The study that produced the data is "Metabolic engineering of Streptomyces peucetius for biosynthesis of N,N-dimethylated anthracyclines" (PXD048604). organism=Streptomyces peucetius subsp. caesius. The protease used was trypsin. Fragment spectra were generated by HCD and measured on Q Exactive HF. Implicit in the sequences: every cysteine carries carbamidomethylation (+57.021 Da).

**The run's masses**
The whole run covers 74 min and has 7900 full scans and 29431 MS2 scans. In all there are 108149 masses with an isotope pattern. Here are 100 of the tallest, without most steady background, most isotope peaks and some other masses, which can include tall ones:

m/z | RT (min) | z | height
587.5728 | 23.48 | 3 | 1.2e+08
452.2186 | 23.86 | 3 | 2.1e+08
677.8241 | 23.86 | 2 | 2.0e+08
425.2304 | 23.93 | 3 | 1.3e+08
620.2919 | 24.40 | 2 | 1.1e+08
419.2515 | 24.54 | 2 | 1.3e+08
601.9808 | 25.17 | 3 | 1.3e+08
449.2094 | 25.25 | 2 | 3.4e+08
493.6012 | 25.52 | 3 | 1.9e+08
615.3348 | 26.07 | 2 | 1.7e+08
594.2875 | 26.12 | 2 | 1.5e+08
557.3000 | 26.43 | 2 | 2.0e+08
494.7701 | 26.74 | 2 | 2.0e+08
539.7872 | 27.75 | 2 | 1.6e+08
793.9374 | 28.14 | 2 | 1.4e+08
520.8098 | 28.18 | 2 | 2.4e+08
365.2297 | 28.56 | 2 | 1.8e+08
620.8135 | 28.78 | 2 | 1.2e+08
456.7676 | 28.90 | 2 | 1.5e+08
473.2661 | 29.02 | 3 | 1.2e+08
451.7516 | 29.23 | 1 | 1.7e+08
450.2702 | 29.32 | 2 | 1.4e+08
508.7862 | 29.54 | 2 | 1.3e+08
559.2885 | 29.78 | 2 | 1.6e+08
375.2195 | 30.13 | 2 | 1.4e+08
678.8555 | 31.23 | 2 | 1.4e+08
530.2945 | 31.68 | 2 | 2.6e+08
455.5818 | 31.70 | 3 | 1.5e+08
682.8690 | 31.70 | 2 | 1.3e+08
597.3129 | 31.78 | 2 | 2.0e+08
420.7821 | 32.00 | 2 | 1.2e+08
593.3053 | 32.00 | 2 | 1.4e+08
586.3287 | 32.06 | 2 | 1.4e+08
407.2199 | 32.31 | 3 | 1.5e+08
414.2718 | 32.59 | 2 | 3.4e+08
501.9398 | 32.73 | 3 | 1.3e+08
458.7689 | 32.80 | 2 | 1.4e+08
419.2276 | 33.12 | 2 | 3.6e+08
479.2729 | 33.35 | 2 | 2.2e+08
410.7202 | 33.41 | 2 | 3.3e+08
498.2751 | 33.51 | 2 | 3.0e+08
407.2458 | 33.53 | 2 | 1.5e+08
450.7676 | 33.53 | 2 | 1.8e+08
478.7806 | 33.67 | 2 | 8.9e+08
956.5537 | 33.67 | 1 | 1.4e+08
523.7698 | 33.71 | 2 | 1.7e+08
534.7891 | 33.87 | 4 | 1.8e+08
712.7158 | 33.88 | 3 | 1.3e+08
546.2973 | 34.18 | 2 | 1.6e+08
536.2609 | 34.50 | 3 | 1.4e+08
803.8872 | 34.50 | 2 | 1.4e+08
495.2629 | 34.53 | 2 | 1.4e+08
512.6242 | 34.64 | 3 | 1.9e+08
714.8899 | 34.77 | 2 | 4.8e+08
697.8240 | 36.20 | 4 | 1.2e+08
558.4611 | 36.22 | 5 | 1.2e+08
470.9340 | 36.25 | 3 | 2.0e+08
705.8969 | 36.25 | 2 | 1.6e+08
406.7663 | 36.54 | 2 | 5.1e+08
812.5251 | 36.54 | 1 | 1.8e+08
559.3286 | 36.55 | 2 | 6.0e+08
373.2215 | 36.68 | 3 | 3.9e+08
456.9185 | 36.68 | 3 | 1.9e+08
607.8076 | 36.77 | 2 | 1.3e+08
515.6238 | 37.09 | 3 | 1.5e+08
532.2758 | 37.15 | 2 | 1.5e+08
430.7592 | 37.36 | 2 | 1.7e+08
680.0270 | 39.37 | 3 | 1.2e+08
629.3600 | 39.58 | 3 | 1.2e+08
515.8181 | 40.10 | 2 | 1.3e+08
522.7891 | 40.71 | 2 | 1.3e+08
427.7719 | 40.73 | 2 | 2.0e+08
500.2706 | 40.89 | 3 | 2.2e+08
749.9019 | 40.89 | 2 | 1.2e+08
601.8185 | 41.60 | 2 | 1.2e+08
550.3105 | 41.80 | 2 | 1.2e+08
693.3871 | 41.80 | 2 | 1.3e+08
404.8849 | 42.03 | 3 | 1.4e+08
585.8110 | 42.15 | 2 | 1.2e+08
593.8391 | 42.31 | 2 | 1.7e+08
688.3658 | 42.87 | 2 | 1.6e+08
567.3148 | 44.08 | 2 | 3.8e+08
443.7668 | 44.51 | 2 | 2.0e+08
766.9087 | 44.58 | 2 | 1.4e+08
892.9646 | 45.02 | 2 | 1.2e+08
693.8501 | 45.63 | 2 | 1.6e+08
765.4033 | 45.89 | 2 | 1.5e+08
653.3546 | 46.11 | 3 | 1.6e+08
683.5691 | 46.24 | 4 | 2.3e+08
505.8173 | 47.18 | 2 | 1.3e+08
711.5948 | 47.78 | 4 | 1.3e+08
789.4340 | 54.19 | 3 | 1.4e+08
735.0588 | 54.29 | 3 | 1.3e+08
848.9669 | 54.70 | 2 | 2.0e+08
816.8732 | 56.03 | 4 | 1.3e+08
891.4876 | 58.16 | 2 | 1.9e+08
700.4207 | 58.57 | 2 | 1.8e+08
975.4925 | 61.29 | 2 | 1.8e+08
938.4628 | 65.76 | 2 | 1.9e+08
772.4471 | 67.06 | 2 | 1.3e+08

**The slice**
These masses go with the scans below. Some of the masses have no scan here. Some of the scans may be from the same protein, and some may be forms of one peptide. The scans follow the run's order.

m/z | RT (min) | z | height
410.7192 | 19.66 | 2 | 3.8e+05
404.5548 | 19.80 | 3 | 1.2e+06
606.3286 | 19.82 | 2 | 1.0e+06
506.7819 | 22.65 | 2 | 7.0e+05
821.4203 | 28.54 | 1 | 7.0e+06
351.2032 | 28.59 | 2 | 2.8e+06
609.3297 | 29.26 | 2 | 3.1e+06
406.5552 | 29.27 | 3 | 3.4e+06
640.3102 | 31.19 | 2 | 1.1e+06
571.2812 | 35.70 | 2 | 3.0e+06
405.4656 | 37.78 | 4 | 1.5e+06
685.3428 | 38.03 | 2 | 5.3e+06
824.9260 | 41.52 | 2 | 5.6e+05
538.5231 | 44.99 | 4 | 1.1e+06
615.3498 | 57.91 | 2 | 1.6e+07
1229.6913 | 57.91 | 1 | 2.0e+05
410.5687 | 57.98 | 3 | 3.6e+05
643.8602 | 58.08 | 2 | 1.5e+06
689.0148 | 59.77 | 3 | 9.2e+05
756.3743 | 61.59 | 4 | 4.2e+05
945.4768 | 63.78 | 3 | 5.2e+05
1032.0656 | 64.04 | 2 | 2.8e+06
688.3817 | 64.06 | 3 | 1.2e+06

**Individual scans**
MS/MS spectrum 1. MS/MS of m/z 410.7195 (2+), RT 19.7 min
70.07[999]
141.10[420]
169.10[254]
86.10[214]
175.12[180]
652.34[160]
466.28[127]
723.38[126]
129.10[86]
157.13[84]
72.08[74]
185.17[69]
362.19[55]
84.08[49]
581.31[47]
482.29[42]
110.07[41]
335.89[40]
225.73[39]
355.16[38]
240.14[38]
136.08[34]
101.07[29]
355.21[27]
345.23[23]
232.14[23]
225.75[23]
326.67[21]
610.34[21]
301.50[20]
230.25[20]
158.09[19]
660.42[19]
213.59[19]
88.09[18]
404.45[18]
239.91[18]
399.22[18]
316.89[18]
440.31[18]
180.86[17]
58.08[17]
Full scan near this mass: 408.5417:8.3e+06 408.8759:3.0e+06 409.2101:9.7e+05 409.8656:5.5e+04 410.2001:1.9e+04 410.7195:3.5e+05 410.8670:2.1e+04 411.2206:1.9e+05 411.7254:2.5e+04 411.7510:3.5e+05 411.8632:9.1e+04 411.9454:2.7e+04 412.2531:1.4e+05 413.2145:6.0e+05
Potential peptides: {"PAADYKR": "98%"}
Fragment assignments: 70.07 [P immonium]; 84.08 [K-NH3 immonium]; 136.08 [Y immonium]; 141.10 [a2]; 158.09 [y1-NH3]; 169.10 [b2]; 175.12 [y1]; 240.14 [b3]; 326.67 [y5^2]; 355.16 [b4]; 362.19 [y6^2]; 466.28 [y3]; 581.31 [y4]; 652.34 [y5]; 723.38 [y6]

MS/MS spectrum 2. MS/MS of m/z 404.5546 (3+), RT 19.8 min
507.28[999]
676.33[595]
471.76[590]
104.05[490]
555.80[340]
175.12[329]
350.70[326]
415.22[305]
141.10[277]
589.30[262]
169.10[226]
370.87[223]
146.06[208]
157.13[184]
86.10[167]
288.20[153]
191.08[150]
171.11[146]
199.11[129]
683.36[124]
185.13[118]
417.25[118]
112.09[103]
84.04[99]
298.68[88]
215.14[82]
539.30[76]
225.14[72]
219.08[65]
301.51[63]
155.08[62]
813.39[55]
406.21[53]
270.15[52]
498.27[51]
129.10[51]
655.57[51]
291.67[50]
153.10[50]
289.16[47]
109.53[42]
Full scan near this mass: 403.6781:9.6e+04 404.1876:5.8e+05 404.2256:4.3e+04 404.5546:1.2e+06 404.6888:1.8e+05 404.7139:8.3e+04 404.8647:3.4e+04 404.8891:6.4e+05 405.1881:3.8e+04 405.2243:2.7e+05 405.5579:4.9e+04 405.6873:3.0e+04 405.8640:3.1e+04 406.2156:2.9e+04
Potential peptides: {"TPALEGSPQRR": "99%"}
Fragment assignments: 84.04 [E-H2O immonium]; 86.10 [L/I immonium]; 112.09 [R-NH3 immonium]; 141.10 [int. PA-CO]; 157.13 [int. AL-CO]; 169.10 [int. PA]; 171.11 [a2]; 175.12 [y1]; 185.13 [int. AL]; 199.11 [b2]; 350.70 [y6^2]; 370.87 [y10^3]; 415.22 [y7^2]; 471.76 [y8^2]; 498.27 [y9-H2O^2]; 507.28 [y9^2]; 539.30 [y4-NH3]; 555.80 [y10^2]; 683.36 [y6-NH3]

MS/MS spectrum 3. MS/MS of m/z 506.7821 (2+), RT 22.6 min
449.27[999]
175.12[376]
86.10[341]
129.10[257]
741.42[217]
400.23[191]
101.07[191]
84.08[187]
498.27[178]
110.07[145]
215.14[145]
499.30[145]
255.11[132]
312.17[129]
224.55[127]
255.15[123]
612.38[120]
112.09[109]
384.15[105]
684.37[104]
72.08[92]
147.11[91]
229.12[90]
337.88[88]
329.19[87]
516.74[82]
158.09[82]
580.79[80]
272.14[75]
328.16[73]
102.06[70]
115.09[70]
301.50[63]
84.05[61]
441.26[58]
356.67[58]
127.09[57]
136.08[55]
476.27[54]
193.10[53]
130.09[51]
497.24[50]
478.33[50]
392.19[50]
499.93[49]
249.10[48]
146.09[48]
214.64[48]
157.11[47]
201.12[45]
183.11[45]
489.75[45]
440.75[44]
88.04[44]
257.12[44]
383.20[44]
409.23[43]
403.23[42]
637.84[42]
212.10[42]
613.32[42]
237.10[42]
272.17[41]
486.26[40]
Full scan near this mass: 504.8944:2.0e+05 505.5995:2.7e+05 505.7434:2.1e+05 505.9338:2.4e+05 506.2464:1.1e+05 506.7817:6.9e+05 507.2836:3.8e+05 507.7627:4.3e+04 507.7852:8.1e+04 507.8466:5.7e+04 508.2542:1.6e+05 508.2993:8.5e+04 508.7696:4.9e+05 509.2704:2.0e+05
Potential peptides: {"DRELVAGPR": "99%"}
Fragment assignments: 72.08 [V immonium]; 84.05 [E-H2O immonium]; 86.10 [L/I immonium]; 88.04 [a1]; 102.06 [E immonium]; 112.09 [R-NH3 immonium]; 157.11 [y1-H2O]; 158.09 [y1-NH3]; 175.12 [y1]; 255.11 [b2-NH3]; 255.15 [y2-NH3]; 272.14 [b2]; 272.17 [y2]; 312.17 [y3-NH3]; 329.19 [y3]; 383.20 [y4-NH3]; 384.15 [b3-NH3]; 400.23 [y4]; 440.75 [y8-NH3^2]; 449.27 [y8^2]; 497.24 [b4-NH3]; 498.27 [parent-NH3^2]; 499.30 [y5]; 612.38 [y6]; 613.32 [b5]; 684.37 [b6]; 741.42 [y7]

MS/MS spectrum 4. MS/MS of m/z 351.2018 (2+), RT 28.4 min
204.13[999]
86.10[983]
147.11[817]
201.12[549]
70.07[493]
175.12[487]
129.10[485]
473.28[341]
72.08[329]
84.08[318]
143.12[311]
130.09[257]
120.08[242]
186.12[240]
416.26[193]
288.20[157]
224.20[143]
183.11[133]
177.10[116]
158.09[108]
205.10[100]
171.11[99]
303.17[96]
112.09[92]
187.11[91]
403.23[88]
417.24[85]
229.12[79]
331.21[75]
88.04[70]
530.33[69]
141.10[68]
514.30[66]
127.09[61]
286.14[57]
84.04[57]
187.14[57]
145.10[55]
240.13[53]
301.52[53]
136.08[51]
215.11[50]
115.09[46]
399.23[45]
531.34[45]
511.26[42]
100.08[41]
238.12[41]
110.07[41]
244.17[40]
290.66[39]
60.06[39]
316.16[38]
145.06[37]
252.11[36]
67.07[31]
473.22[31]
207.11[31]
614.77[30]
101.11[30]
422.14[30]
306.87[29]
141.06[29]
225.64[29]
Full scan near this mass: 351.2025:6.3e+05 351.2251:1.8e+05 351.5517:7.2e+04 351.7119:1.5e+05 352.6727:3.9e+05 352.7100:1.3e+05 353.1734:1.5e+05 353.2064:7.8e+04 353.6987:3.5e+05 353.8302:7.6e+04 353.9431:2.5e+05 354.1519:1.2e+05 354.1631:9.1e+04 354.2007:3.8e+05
Potential peptides: unidentified

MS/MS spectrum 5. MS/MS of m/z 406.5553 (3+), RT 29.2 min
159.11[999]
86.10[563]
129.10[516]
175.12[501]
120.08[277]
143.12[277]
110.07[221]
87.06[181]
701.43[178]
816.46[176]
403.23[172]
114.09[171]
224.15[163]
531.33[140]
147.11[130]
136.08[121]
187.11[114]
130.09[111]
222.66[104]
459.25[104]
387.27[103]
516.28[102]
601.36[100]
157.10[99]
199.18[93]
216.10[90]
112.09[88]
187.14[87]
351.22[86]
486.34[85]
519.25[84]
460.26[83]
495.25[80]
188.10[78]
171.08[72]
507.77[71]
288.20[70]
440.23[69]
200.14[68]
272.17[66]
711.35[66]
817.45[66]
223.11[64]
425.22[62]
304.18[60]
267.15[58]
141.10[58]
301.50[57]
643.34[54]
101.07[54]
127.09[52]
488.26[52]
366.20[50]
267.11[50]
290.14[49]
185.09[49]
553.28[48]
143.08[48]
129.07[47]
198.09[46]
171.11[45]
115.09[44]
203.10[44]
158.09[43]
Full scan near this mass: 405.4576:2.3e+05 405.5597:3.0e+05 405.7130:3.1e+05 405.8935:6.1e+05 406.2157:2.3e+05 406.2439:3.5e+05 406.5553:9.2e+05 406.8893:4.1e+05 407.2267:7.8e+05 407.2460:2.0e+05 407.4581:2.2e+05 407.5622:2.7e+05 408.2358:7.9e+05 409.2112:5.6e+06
Potential peptides: {"SVNTDGLKLDR": "99%"}
Fragment assignments: 86.10 [L/I immonium]; 87.06 [N immonium]; 112.09 [R-NH3 immonium]; 143.12 [int. GL-CO]; 158.09 [y1-NH3]; 159.11 [a2]; 171.11 [int. GL]; 175.12 [y1]; 187.11 [b2]; 188.10 [int. NT-CO]; 198.09 [int. NT-H2O]; 216.10 [int. NT]; 290.14 [y2]; 351.22 [y6^2]; 403.23 [y3]; 459.25 [y8^2]; 507.77 [y9-NH3^2]; 516.28 [y9^2]; 531.33 [y4]; 701.43 [y6]; 816.46 [y7]

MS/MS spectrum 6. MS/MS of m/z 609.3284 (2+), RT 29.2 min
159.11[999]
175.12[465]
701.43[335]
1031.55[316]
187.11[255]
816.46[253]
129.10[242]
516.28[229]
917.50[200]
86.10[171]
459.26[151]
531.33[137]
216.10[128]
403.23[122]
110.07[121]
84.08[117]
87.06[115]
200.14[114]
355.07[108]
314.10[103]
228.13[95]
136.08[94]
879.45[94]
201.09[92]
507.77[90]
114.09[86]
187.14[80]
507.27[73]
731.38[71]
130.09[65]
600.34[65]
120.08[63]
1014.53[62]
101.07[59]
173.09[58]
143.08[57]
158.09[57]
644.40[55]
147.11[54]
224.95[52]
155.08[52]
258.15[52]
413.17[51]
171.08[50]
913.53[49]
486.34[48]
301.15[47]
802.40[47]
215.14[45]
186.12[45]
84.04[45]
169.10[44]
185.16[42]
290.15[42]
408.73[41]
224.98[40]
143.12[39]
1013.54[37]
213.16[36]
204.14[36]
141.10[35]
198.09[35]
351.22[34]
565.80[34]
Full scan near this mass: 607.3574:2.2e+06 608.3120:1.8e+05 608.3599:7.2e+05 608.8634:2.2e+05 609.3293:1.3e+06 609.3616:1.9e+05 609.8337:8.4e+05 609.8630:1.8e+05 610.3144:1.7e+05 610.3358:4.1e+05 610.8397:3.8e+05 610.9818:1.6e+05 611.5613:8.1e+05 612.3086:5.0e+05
Same neutral mass as scan 5, in a different charge state and at about the same time. Recurring here: scan 5's y2, y3, y4, y6, y6^2, y7, y8^2 and y9^2.
Potential peptides: {"SVNTDGLKLDR": "99%"}
Fragment assignments: 84.08 [K-NH3 immonium]; 86.10 [L/I immonium]; 87.06 [N immonium]; 158.09 [y1-NH3]; 159.11 [a2]; 169.10 [b2-H2O]; 175.12 [y1]; 187.11 [b2]; 198.09 [int. NT-H2O]; 216.10 [int. NT]; 290.15 [y2]; 301.15 [b3]; 351.22 [y6^2]; 403.23 [y3]; 408.73 [y7^2]; 459.26 [y8^2]; 507.27 [y9-H2O^2]; 507.77 [y9-NH3^2]; 516.28 [y9^2]; 531.33 [y4]; 644.40 [y5]; 701.43 [y6]; 816.46 [y7]; 917.50 [y8]; 1013.54 [y9-H2O]; 1014.53 [y9-NH3]; 1031.55 [y9]

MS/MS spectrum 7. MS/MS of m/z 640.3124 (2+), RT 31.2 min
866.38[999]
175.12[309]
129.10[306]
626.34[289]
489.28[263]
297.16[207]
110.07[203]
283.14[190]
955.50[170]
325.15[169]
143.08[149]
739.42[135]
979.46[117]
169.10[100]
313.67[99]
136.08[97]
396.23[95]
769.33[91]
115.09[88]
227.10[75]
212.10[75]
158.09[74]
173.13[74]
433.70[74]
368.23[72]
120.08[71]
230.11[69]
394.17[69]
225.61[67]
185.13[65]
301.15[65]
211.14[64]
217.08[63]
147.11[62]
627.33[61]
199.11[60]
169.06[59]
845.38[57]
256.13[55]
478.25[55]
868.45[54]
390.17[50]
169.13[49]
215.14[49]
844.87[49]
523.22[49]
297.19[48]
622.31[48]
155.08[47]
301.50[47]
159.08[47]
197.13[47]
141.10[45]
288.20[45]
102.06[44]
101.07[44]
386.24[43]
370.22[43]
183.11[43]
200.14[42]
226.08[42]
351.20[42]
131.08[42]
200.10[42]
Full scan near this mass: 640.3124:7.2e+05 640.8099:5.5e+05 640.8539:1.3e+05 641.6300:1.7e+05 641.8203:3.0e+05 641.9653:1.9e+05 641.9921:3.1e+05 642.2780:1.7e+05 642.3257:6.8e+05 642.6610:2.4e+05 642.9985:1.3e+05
Potential peptides: {"AAGTLPEYAACR": "99%"}
Fragment assignments: 102.06 [E immonium]; 115.09 [a2]; 136.08 [Y immonium]; 143.08 [b2]; 158.09 [y1-NH3]; 175.12 [y1]; 200.10 [b3]; 212.10 [int. AGT-H2O]; 230.11 [int. AGT]; 283.14 [b4-H2O]; 301.15 [b4]; 390.17 [int. PEY]; 396.23 [b5-H2O]; 433.70 [y7^2]; 622.31 [b7-H2O]; 769.33 [y6]; 866.38 [y7]; 979.46 [y8]

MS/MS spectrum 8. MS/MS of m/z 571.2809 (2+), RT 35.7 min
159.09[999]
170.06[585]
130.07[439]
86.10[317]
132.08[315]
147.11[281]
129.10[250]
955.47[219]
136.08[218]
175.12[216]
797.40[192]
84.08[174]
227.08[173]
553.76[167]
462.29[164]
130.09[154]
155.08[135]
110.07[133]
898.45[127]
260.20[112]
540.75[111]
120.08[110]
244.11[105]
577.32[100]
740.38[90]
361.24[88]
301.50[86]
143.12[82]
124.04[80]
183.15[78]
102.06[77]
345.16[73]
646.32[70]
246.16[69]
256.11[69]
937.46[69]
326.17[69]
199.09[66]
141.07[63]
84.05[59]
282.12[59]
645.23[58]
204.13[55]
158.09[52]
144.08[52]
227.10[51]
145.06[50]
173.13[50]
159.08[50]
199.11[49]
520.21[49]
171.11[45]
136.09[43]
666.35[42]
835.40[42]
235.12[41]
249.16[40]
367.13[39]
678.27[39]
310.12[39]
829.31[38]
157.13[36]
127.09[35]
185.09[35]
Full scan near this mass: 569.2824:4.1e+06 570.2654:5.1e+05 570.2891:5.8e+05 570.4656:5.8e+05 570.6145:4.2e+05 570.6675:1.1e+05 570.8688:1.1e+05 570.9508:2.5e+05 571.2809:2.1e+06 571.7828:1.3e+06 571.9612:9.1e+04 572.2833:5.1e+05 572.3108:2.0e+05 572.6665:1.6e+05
Potential peptides: {"WGTGYDTTLK": "99%"}
Fragment assignments: 84.08 [K-NH3 immonium]; 86.10 [L/I immonium]; 129.10 [y1-H2O]; 130.09 [y1-NH3]; 136.08 [Y immonium]; 141.07 [int. GT-H2O]; 147.11 [y1]; 159.08 [int. GT]; 159.09 [W immonium]; 244.11 [b2]; 260.20 [y2]; 345.16 [b3]; 361.24 [y3]; 462.29 [y4]; 577.32 [y5]; 740.38 [y6]; 797.40 [y7]; 898.45 [y8]; 937.46 [y9-H2O]; 955.47 [y9]

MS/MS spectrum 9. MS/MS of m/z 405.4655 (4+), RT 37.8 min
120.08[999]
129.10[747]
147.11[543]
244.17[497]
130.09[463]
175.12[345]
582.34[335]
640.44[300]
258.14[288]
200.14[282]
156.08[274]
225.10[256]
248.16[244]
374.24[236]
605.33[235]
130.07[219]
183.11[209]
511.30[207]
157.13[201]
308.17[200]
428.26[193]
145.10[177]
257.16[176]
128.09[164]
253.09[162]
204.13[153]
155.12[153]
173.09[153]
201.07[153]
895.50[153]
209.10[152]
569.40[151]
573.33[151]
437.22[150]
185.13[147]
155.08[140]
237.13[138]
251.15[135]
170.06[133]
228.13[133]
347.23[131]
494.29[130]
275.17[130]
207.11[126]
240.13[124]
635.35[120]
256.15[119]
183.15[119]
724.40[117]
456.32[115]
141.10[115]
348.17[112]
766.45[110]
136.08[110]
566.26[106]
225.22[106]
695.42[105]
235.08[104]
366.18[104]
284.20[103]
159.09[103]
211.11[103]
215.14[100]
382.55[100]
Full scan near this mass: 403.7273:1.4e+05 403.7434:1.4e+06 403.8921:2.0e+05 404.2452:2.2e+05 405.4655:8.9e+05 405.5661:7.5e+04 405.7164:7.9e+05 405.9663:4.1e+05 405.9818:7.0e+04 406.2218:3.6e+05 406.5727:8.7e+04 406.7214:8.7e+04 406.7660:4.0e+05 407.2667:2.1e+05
Potential peptides: unassigned

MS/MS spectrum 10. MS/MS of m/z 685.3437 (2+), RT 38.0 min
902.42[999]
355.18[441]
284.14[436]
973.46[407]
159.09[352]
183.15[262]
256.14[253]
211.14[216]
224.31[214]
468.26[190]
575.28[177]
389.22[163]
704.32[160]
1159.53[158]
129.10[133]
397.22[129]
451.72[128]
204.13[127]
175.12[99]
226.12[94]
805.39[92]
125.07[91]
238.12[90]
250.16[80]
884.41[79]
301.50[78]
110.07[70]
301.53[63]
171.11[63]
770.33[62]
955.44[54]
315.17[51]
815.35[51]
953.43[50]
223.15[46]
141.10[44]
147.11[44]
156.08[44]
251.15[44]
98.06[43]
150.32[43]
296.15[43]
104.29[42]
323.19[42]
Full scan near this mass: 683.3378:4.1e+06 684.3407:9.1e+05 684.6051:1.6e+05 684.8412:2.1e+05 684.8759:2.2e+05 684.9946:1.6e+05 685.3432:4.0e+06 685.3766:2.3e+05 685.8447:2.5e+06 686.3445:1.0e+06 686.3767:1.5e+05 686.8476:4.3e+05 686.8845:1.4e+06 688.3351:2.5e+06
Potential peptides: {"LPWAPTEGEGQGK": "99%"}
Fragment assignments: 129.10 [y1-H2O]; 147.11 [y1]; 159.09 [W immonium]; 183.15 [a2]; 204.13 [y2]; 211.14 [b2]; 256.14 [int. PW-CO]; 284.14 [int. PW]; 315.17 [y3-NH3]; 355.18 [int. PWA]; 389.22 [y4]; 397.22 [b3]; 451.72 [y9^2]; 468.26 [b4]; 575.28 [y6]; 704.32 [y7]; 884.41 [y9-H2O]; 902.42 [y9]; 955.44 [y10-H2O]; 973.46 [y10]; 1159.53 [y11]

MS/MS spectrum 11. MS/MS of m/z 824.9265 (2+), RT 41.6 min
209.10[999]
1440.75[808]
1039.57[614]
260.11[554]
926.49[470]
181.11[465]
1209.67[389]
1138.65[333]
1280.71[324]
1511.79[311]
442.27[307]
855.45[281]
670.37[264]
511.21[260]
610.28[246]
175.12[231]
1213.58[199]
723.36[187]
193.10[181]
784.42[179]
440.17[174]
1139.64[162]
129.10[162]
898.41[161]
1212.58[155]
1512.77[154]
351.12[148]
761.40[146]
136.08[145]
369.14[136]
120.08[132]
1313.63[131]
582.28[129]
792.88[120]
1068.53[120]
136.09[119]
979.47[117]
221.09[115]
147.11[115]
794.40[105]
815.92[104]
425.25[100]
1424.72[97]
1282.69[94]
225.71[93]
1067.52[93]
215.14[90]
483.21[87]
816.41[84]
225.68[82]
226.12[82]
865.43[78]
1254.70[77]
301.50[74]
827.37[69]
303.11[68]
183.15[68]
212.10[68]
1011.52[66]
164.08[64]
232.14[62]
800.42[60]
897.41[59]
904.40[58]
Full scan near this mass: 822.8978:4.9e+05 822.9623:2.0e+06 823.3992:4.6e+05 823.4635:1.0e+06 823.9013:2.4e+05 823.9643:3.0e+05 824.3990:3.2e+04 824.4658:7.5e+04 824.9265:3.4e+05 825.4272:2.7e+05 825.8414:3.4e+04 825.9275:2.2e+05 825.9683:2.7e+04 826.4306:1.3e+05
Potential peptides: {"HACAAVLAANPMPLGR": "99%"}
Fragment assignments: 175.12 [y1]; 181.11 [a2]; 209.10 [b2]; 212.10 [int. NP]; 232.14 [y2]; 303.11 [int. ACA]; 351.12 [b3-H2O]; 369.14 [b3]; 425.25 [y4-NH3]; 440.17 [b4]; 442.27 [y4]; 483.21 [a5]; 511.21 [b5]; 582.28 [a6]; 610.28 [b6]; 670.37 [y6]; 723.36 [b7]; 784.42 [y7]; 794.40 [b8]; 815.92 [parent-H2O^2]; 816.41 [parent-NH3^2]; 855.45 [y8]; 865.43 [b9]; 926.49 [y9]; 979.47 [b10]; 1039.57 [y10]; 1138.65 [y11]; 1209.67 [y12]; 1280.71 [y13]; 1440.75 [y14]; 1511.79 [y15]

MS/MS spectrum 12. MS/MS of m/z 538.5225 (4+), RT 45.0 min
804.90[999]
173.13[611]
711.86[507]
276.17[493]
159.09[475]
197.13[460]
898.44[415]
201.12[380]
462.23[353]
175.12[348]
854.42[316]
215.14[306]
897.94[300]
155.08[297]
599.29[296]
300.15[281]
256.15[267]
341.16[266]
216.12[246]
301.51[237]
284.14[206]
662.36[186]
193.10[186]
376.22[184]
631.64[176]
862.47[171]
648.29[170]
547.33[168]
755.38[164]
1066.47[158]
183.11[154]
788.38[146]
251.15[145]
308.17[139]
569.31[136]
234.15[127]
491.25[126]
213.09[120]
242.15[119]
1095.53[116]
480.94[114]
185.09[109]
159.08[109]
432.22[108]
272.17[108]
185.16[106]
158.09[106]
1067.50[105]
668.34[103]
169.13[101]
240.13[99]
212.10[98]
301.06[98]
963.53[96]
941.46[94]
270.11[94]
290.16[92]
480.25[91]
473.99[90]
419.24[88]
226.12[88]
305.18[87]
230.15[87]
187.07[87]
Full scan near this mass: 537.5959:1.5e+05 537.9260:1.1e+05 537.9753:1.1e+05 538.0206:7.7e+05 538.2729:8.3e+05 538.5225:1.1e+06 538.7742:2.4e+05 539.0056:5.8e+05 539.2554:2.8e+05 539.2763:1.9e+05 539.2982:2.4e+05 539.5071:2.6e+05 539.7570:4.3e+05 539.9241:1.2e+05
Potential peptides: {"VTGPWWSLRPDSPAHGETR isolated at M+2": "99%"}
Fragment assignments: 155.08 [int. GP]; 158.09 [y1-NH3]; 159.08 [int. TG]; 159.09 [W immonium]; 173.13 [a2]; 175.12 [y1]; 183.11 [b2-H2O]; 185.09 [int. SP]; 187.07 [int. GE]; 201.12 [b2]; 213.09 [int. PD]; 230.15 [a3]; 240.13 [b3-H2O]; 256.15 [int. PW-CO]; 276.17 [y2]; 284.14 [int. PW]; 300.15 [y5^2]; 341.16 [int. GPW]; 462.23 [y4]; 599.29 [y5]; 668.34 [y12^2]; 711.86 [y13^2]; 804.90 [y14^2]; 854.42 [y8]; 897.94 [y15^2]; 898.44 [y15^2+i]

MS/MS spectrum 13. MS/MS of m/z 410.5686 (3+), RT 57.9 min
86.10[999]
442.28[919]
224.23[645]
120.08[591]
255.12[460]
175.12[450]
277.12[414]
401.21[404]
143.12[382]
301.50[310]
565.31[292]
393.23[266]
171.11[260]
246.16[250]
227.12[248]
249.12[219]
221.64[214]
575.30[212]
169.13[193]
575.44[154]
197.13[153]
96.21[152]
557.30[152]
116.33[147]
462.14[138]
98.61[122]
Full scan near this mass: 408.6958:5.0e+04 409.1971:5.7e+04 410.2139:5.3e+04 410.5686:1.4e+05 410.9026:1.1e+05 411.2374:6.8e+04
Potential peptides: {"AVFELIDPVAR": "99%"}
Fragment assignments: 86.10 [L/I immonium]; 120.08 [F immonium]; 143.12 [a2]; 169.13 [int. PV-CO]; 171.11 [b2]; 175.12 [y1]; 197.13 [int. PV]; 221.64 [y4^2]; 246.16 [y2]; 249.12 [int. FE-CO]; 277.12 [int. FE]; 442.28 [y4]; 557.30 [y5]

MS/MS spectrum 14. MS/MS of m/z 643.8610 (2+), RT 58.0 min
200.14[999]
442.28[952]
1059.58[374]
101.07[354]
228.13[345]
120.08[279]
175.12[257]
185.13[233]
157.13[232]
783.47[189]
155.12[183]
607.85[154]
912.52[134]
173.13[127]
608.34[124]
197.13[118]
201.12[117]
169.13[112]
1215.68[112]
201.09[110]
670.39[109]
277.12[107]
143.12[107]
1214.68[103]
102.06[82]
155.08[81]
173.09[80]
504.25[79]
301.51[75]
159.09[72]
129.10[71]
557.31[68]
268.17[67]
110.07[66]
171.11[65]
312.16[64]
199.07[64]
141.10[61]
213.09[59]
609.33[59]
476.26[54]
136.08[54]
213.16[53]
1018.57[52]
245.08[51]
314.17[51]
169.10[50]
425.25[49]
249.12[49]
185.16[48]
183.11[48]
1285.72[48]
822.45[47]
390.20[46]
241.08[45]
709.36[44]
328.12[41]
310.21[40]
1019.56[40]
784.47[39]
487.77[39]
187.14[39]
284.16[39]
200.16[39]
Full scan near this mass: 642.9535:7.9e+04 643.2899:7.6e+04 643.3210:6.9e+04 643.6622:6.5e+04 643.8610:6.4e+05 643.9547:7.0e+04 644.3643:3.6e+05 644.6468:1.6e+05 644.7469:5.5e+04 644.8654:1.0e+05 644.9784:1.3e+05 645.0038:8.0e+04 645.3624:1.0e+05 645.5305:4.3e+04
Potential peptides: no confident match

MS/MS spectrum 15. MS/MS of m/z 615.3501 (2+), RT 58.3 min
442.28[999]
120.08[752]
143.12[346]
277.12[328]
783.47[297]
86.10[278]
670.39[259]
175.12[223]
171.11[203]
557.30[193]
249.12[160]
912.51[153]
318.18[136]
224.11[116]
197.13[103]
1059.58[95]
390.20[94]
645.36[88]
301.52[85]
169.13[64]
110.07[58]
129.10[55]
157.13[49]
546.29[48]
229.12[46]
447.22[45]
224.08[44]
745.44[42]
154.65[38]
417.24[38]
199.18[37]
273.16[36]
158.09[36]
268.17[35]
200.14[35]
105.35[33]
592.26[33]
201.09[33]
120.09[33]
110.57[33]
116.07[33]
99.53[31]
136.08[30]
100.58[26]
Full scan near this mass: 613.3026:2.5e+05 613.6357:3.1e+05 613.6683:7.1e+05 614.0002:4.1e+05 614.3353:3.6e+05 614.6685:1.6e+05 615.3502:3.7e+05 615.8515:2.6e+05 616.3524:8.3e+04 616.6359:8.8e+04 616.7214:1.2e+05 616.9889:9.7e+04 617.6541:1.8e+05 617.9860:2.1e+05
Same neutral mass as scan 13, at another charge and at about the same time. The peaks in common include scan 13's b2, y1, y4 and y5.
Potential peptides: {"AVFELIDPVAR": "99%"}
Fragment assignments: 86.10 [L/I immonium]; 120.08 [F immonium]; 143.12 [a2]; 158.09 [y1-NH3]; 169.13 [int. PV-CO]; 171.11 [b2]; 175.12 [y1]; 197.13 [int. PV]; 229.12 [int. ID]; 249.12 [int. FE-CO]; 268.17 [int. PVA]; 277.12 [int. FE]; 318.18 [b3]; 390.20 [int. FEL]; 442.28 [y4]; 447.22 [b4]; 557.30 [y5]; 670.39 [y6]; 783.47 [y7]; 912.51 [y8]; 1059.58 [y9]

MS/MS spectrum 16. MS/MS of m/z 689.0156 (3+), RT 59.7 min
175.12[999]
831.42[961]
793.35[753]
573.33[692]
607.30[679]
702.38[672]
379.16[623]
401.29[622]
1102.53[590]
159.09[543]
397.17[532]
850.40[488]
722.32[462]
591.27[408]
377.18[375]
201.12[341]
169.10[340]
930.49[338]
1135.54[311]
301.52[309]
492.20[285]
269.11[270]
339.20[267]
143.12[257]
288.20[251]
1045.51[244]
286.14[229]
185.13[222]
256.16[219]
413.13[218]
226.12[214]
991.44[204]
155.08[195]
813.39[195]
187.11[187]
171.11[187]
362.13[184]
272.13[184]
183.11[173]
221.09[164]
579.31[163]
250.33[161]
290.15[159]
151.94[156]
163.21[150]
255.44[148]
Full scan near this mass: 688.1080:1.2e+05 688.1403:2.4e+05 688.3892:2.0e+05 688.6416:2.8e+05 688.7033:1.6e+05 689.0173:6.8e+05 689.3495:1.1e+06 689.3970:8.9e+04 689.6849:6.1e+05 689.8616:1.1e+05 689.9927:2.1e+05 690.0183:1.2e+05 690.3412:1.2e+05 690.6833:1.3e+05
Potential peptides: {"HMQPIWGLGDVEEGDLIR": "99%"}
Fragment assignments: 143.12 [int. GL-CO]; 159.09 [W immonium]; 171.11 [int. GL]; 175.12 [y1]; 226.12 [int. QP]; 269.11 [b2]; 272.13 [int. GDV]; 286.14 [int. LGD]; 288.20 [y2]; 339.20 [int. QPI]; 379.16 [b3-H2O]; 397.17 [b3]; 401.29 [y3]; 573.33 [y5]; 607.30 [b5]; 702.38 [y6]; 813.39 [y7-H2O]; 831.42 [y7]; 850.40 [b7]; 930.49 [y8]; 1045.51 [y9]; 1102.53 [y10]; 1135.54 [b10]
Likely interfering peptide: ASFDAELAEGPALAMVDSDR, 3+, precursor 688.99. Ions: 377.18 [y3]; 492.20 [y4]; 591.27 [y5]; 793.35 [y7]

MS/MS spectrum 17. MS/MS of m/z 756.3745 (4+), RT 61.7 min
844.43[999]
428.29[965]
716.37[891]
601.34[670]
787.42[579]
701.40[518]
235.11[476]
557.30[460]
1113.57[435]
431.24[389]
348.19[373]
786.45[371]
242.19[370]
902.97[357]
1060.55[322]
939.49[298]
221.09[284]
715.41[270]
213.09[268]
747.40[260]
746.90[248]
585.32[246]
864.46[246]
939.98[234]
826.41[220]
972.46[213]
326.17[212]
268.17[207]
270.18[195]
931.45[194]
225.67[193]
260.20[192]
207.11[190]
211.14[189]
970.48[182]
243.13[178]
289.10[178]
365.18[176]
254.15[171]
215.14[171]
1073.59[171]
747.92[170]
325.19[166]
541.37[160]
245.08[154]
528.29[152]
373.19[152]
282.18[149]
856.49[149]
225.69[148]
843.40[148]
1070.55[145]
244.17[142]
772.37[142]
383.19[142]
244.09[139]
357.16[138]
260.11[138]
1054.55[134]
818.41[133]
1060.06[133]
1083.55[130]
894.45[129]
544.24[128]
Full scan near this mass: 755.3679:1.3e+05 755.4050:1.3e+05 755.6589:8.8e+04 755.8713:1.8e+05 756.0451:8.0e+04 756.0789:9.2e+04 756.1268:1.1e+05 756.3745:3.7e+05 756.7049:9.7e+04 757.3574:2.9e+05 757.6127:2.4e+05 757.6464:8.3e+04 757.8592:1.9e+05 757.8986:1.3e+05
Potential peptides: unassigned

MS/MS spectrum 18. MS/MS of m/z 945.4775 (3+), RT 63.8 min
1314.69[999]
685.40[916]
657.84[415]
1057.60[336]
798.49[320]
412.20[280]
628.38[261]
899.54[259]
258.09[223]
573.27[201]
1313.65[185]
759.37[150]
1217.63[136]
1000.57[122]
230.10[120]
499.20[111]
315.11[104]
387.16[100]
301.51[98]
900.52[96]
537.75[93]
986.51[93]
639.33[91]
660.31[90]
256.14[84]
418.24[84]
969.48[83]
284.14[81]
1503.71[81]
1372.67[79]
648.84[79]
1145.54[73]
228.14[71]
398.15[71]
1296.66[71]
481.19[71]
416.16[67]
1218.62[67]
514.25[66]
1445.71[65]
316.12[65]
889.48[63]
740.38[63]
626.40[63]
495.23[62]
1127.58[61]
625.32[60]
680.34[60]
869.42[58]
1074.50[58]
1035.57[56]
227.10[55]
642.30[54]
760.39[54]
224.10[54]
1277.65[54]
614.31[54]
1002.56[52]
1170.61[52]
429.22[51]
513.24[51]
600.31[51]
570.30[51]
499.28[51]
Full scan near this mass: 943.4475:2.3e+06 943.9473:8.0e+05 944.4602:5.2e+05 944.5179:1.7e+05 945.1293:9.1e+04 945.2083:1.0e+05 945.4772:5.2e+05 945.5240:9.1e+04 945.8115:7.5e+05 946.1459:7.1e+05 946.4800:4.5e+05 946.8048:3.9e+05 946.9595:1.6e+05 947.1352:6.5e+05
Potential peptides: {"AGVPWQTFVSNNAM(ox)PCGTTIGPITAAR isolated at M+1": "90%"}
Fragment assignments: 228.14 [b3]; 230.10 [int. PC-CO]; 256.14 [int. PW-CO]; 258.09 [int. PC]; 284.14 [int. PW]; 315.11 [int. PCG]; 387.16 [int. SNNA]; 412.20 [int. PWQ]; 416.16 [int. PCGT]; 418.24 [y4]; 513.24 [int. PWQT]; 514.25 [int. PWQT+i]; 600.31 [y12-H2O^2]; 628.38 [y6]; 639.33 [b6]; 648.84 [y13-H2O^2]; 657.84 [y13^2]; 660.31 [int. PWQTF]; 685.40 [y7]; 740.38 [b7]; 798.49 [y8]; 869.42 [b8-H2O]; 899.54 [y9]; 969.48 [b9-NH3]; 986.51 [b9]; 1000.57 [y10]; 1057.60 [y11]; 1217.63 [y12]; 1296.66 [y13-H2O]; 1314.69 [y13]; 1372.67 [b13]

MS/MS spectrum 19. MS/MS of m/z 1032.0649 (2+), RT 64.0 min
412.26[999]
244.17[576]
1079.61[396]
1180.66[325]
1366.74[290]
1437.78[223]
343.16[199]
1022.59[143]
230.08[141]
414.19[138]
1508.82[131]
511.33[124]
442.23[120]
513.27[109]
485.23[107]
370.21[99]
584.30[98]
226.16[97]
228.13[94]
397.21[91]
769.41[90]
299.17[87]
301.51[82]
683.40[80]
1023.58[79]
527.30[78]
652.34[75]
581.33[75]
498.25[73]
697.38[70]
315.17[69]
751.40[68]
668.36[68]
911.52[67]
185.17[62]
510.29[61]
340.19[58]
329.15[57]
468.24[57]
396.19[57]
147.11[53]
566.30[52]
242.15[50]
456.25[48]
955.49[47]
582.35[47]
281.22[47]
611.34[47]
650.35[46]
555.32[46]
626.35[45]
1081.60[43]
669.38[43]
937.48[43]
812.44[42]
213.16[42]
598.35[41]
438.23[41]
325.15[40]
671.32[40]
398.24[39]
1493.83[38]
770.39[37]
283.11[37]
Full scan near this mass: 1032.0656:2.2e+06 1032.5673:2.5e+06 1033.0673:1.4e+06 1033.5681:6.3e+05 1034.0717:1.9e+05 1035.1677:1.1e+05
Potential peptides: {"VLDGGLAAWTGPLETAVPAPK": "99%"}
Fragment assignments: 147.11 [y1]; 185.17 [a2]; 213.16 [b2]; 226.16 [y2-H2O]; 228.13 [int. GGL]; 230.08 [int. DGG]; 242.15 [int. GLA]; 244.17 [y2]; 299.17 [int. GGLA]; 340.19 [int. PLE]; 343.16 [int. LDGG]; 397.21 [int. GPLE]; 412.26 [y4]; 442.23 [b5]; 511.33 [y5]; 555.32 [b6]; 611.34 [int. PLETAV]; 626.35 [b7]; 683.40 [y7]; 697.38 [b8]; 1022.59 [y10]; 1079.61 [y11]; 1180.66 [y12]; 1366.74 [y13]; 1437.78 [y14]; 1508.82 [y15]

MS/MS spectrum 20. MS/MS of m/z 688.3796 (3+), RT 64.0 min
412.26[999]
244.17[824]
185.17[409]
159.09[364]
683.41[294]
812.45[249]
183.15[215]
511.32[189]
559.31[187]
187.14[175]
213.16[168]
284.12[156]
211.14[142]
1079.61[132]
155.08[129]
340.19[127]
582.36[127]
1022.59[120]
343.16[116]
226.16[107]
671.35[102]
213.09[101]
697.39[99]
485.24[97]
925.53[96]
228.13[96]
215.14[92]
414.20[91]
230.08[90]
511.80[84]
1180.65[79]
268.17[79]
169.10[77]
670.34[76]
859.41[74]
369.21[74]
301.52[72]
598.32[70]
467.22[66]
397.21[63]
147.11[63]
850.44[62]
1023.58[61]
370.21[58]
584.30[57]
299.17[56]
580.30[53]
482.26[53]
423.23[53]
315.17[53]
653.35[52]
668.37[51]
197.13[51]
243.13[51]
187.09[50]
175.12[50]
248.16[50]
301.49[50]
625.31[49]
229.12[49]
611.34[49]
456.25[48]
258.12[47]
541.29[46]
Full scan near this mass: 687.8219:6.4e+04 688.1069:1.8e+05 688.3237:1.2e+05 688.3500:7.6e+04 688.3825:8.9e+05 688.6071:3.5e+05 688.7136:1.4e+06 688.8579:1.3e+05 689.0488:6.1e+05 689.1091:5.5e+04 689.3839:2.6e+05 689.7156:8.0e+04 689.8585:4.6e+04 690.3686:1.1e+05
The same neutral mass as scan 19, at another charge and at about the same time. The peaks in common include that scan's y1, y2, y4, y5, y7, y10, y11 and y12.
Potential peptides: {"VLDGGLAAWTGPLETAVPAPK": "99%"}
Fragment assignments: 147.11 [y1]; 155.08 [int. GP]; 159.09 [W immonium]; 169.10 [int. PA]; 183.15 [int. PL-CO]; 185.17 [a2]; 197.13 [int. VP]; 211.14 [int. PL]; 213.16 [b2]; 215.14 [int. LE-CO]; 226.16 [y2-H2O]; 228.13 [int. GGL]; 229.12 [int. LD]; 230.08 [int. DGG]; 243.13 [int. LE]; 244.17 [y2]; 258.12 [int. AW]; 268.17 [int. GPL]; 299.17 [int. GGLA]; 340.19 [int. PLE]; 343.16 [int. LDGG]; 369.21 [int. TGPL]; 397.21 [int. GPLE]; 412.26 [y4]; 511.32 [y5]; 511.80 [y10^2]; 582.36 [y6]; 611.34 [int. PLETAV]; 683.41 [y7]; 697.39 [b8]; 812.45 [y8]; 925.53 [y9]; 1022.59 [y10]; 1079.61 [y11]; 1180.65 [y12]

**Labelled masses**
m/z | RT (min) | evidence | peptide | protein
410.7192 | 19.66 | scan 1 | PAADYKR | -
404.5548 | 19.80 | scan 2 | TPALEGSPQRR | rpsL
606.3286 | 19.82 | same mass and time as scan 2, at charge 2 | TPALEGSPQRR | rpsL
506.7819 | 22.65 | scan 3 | DRELVAGPR | apeB
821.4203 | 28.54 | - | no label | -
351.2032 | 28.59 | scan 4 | no label | -
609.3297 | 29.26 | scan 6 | SVNTDGLKLDR | apeB
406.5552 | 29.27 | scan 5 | SVNTDGLKLDR | apeB
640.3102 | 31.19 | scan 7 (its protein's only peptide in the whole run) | AAGTLPEYAACR | dnmU (rests on one peptide)
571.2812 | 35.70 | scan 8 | WGTGYDTTLK | -
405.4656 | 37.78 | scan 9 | no label | -
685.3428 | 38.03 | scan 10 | LPWAPTEGEGQGK | -
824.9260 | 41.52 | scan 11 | HACAAVLAANPMPLGR | -
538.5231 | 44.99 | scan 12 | VTGPWWSLRPDSPAHGETR isolated at M+2 | -
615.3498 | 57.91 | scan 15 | AVFELIDPVAR | -
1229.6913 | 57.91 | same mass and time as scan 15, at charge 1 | AVFELIDPVAR | -
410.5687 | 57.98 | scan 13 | AVFELIDPVAR | -
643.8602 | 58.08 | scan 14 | no label | -
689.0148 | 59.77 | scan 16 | HMQPIWGLGDVEEGDLIR | apeB
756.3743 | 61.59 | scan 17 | no label | -
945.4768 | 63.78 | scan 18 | AGVPWQTFVSNNAM(ox)PCGTTIGPITAAR isolated at M+1 | apeB
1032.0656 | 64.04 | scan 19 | VLDGGLAAWTGPLETAVPAPK | -
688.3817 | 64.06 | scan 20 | VLDGGLAAWTGPLETAVPAPK | -

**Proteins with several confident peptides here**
- Scans 3, 5, 6, 16 and 18: 4 peptides of Probable M18 family aminopeptidase 2 (apeB, A0ABY6IBN5). These scans cover residues 162-172, 175-192, 224-232 and 365-391 of its 431 residues.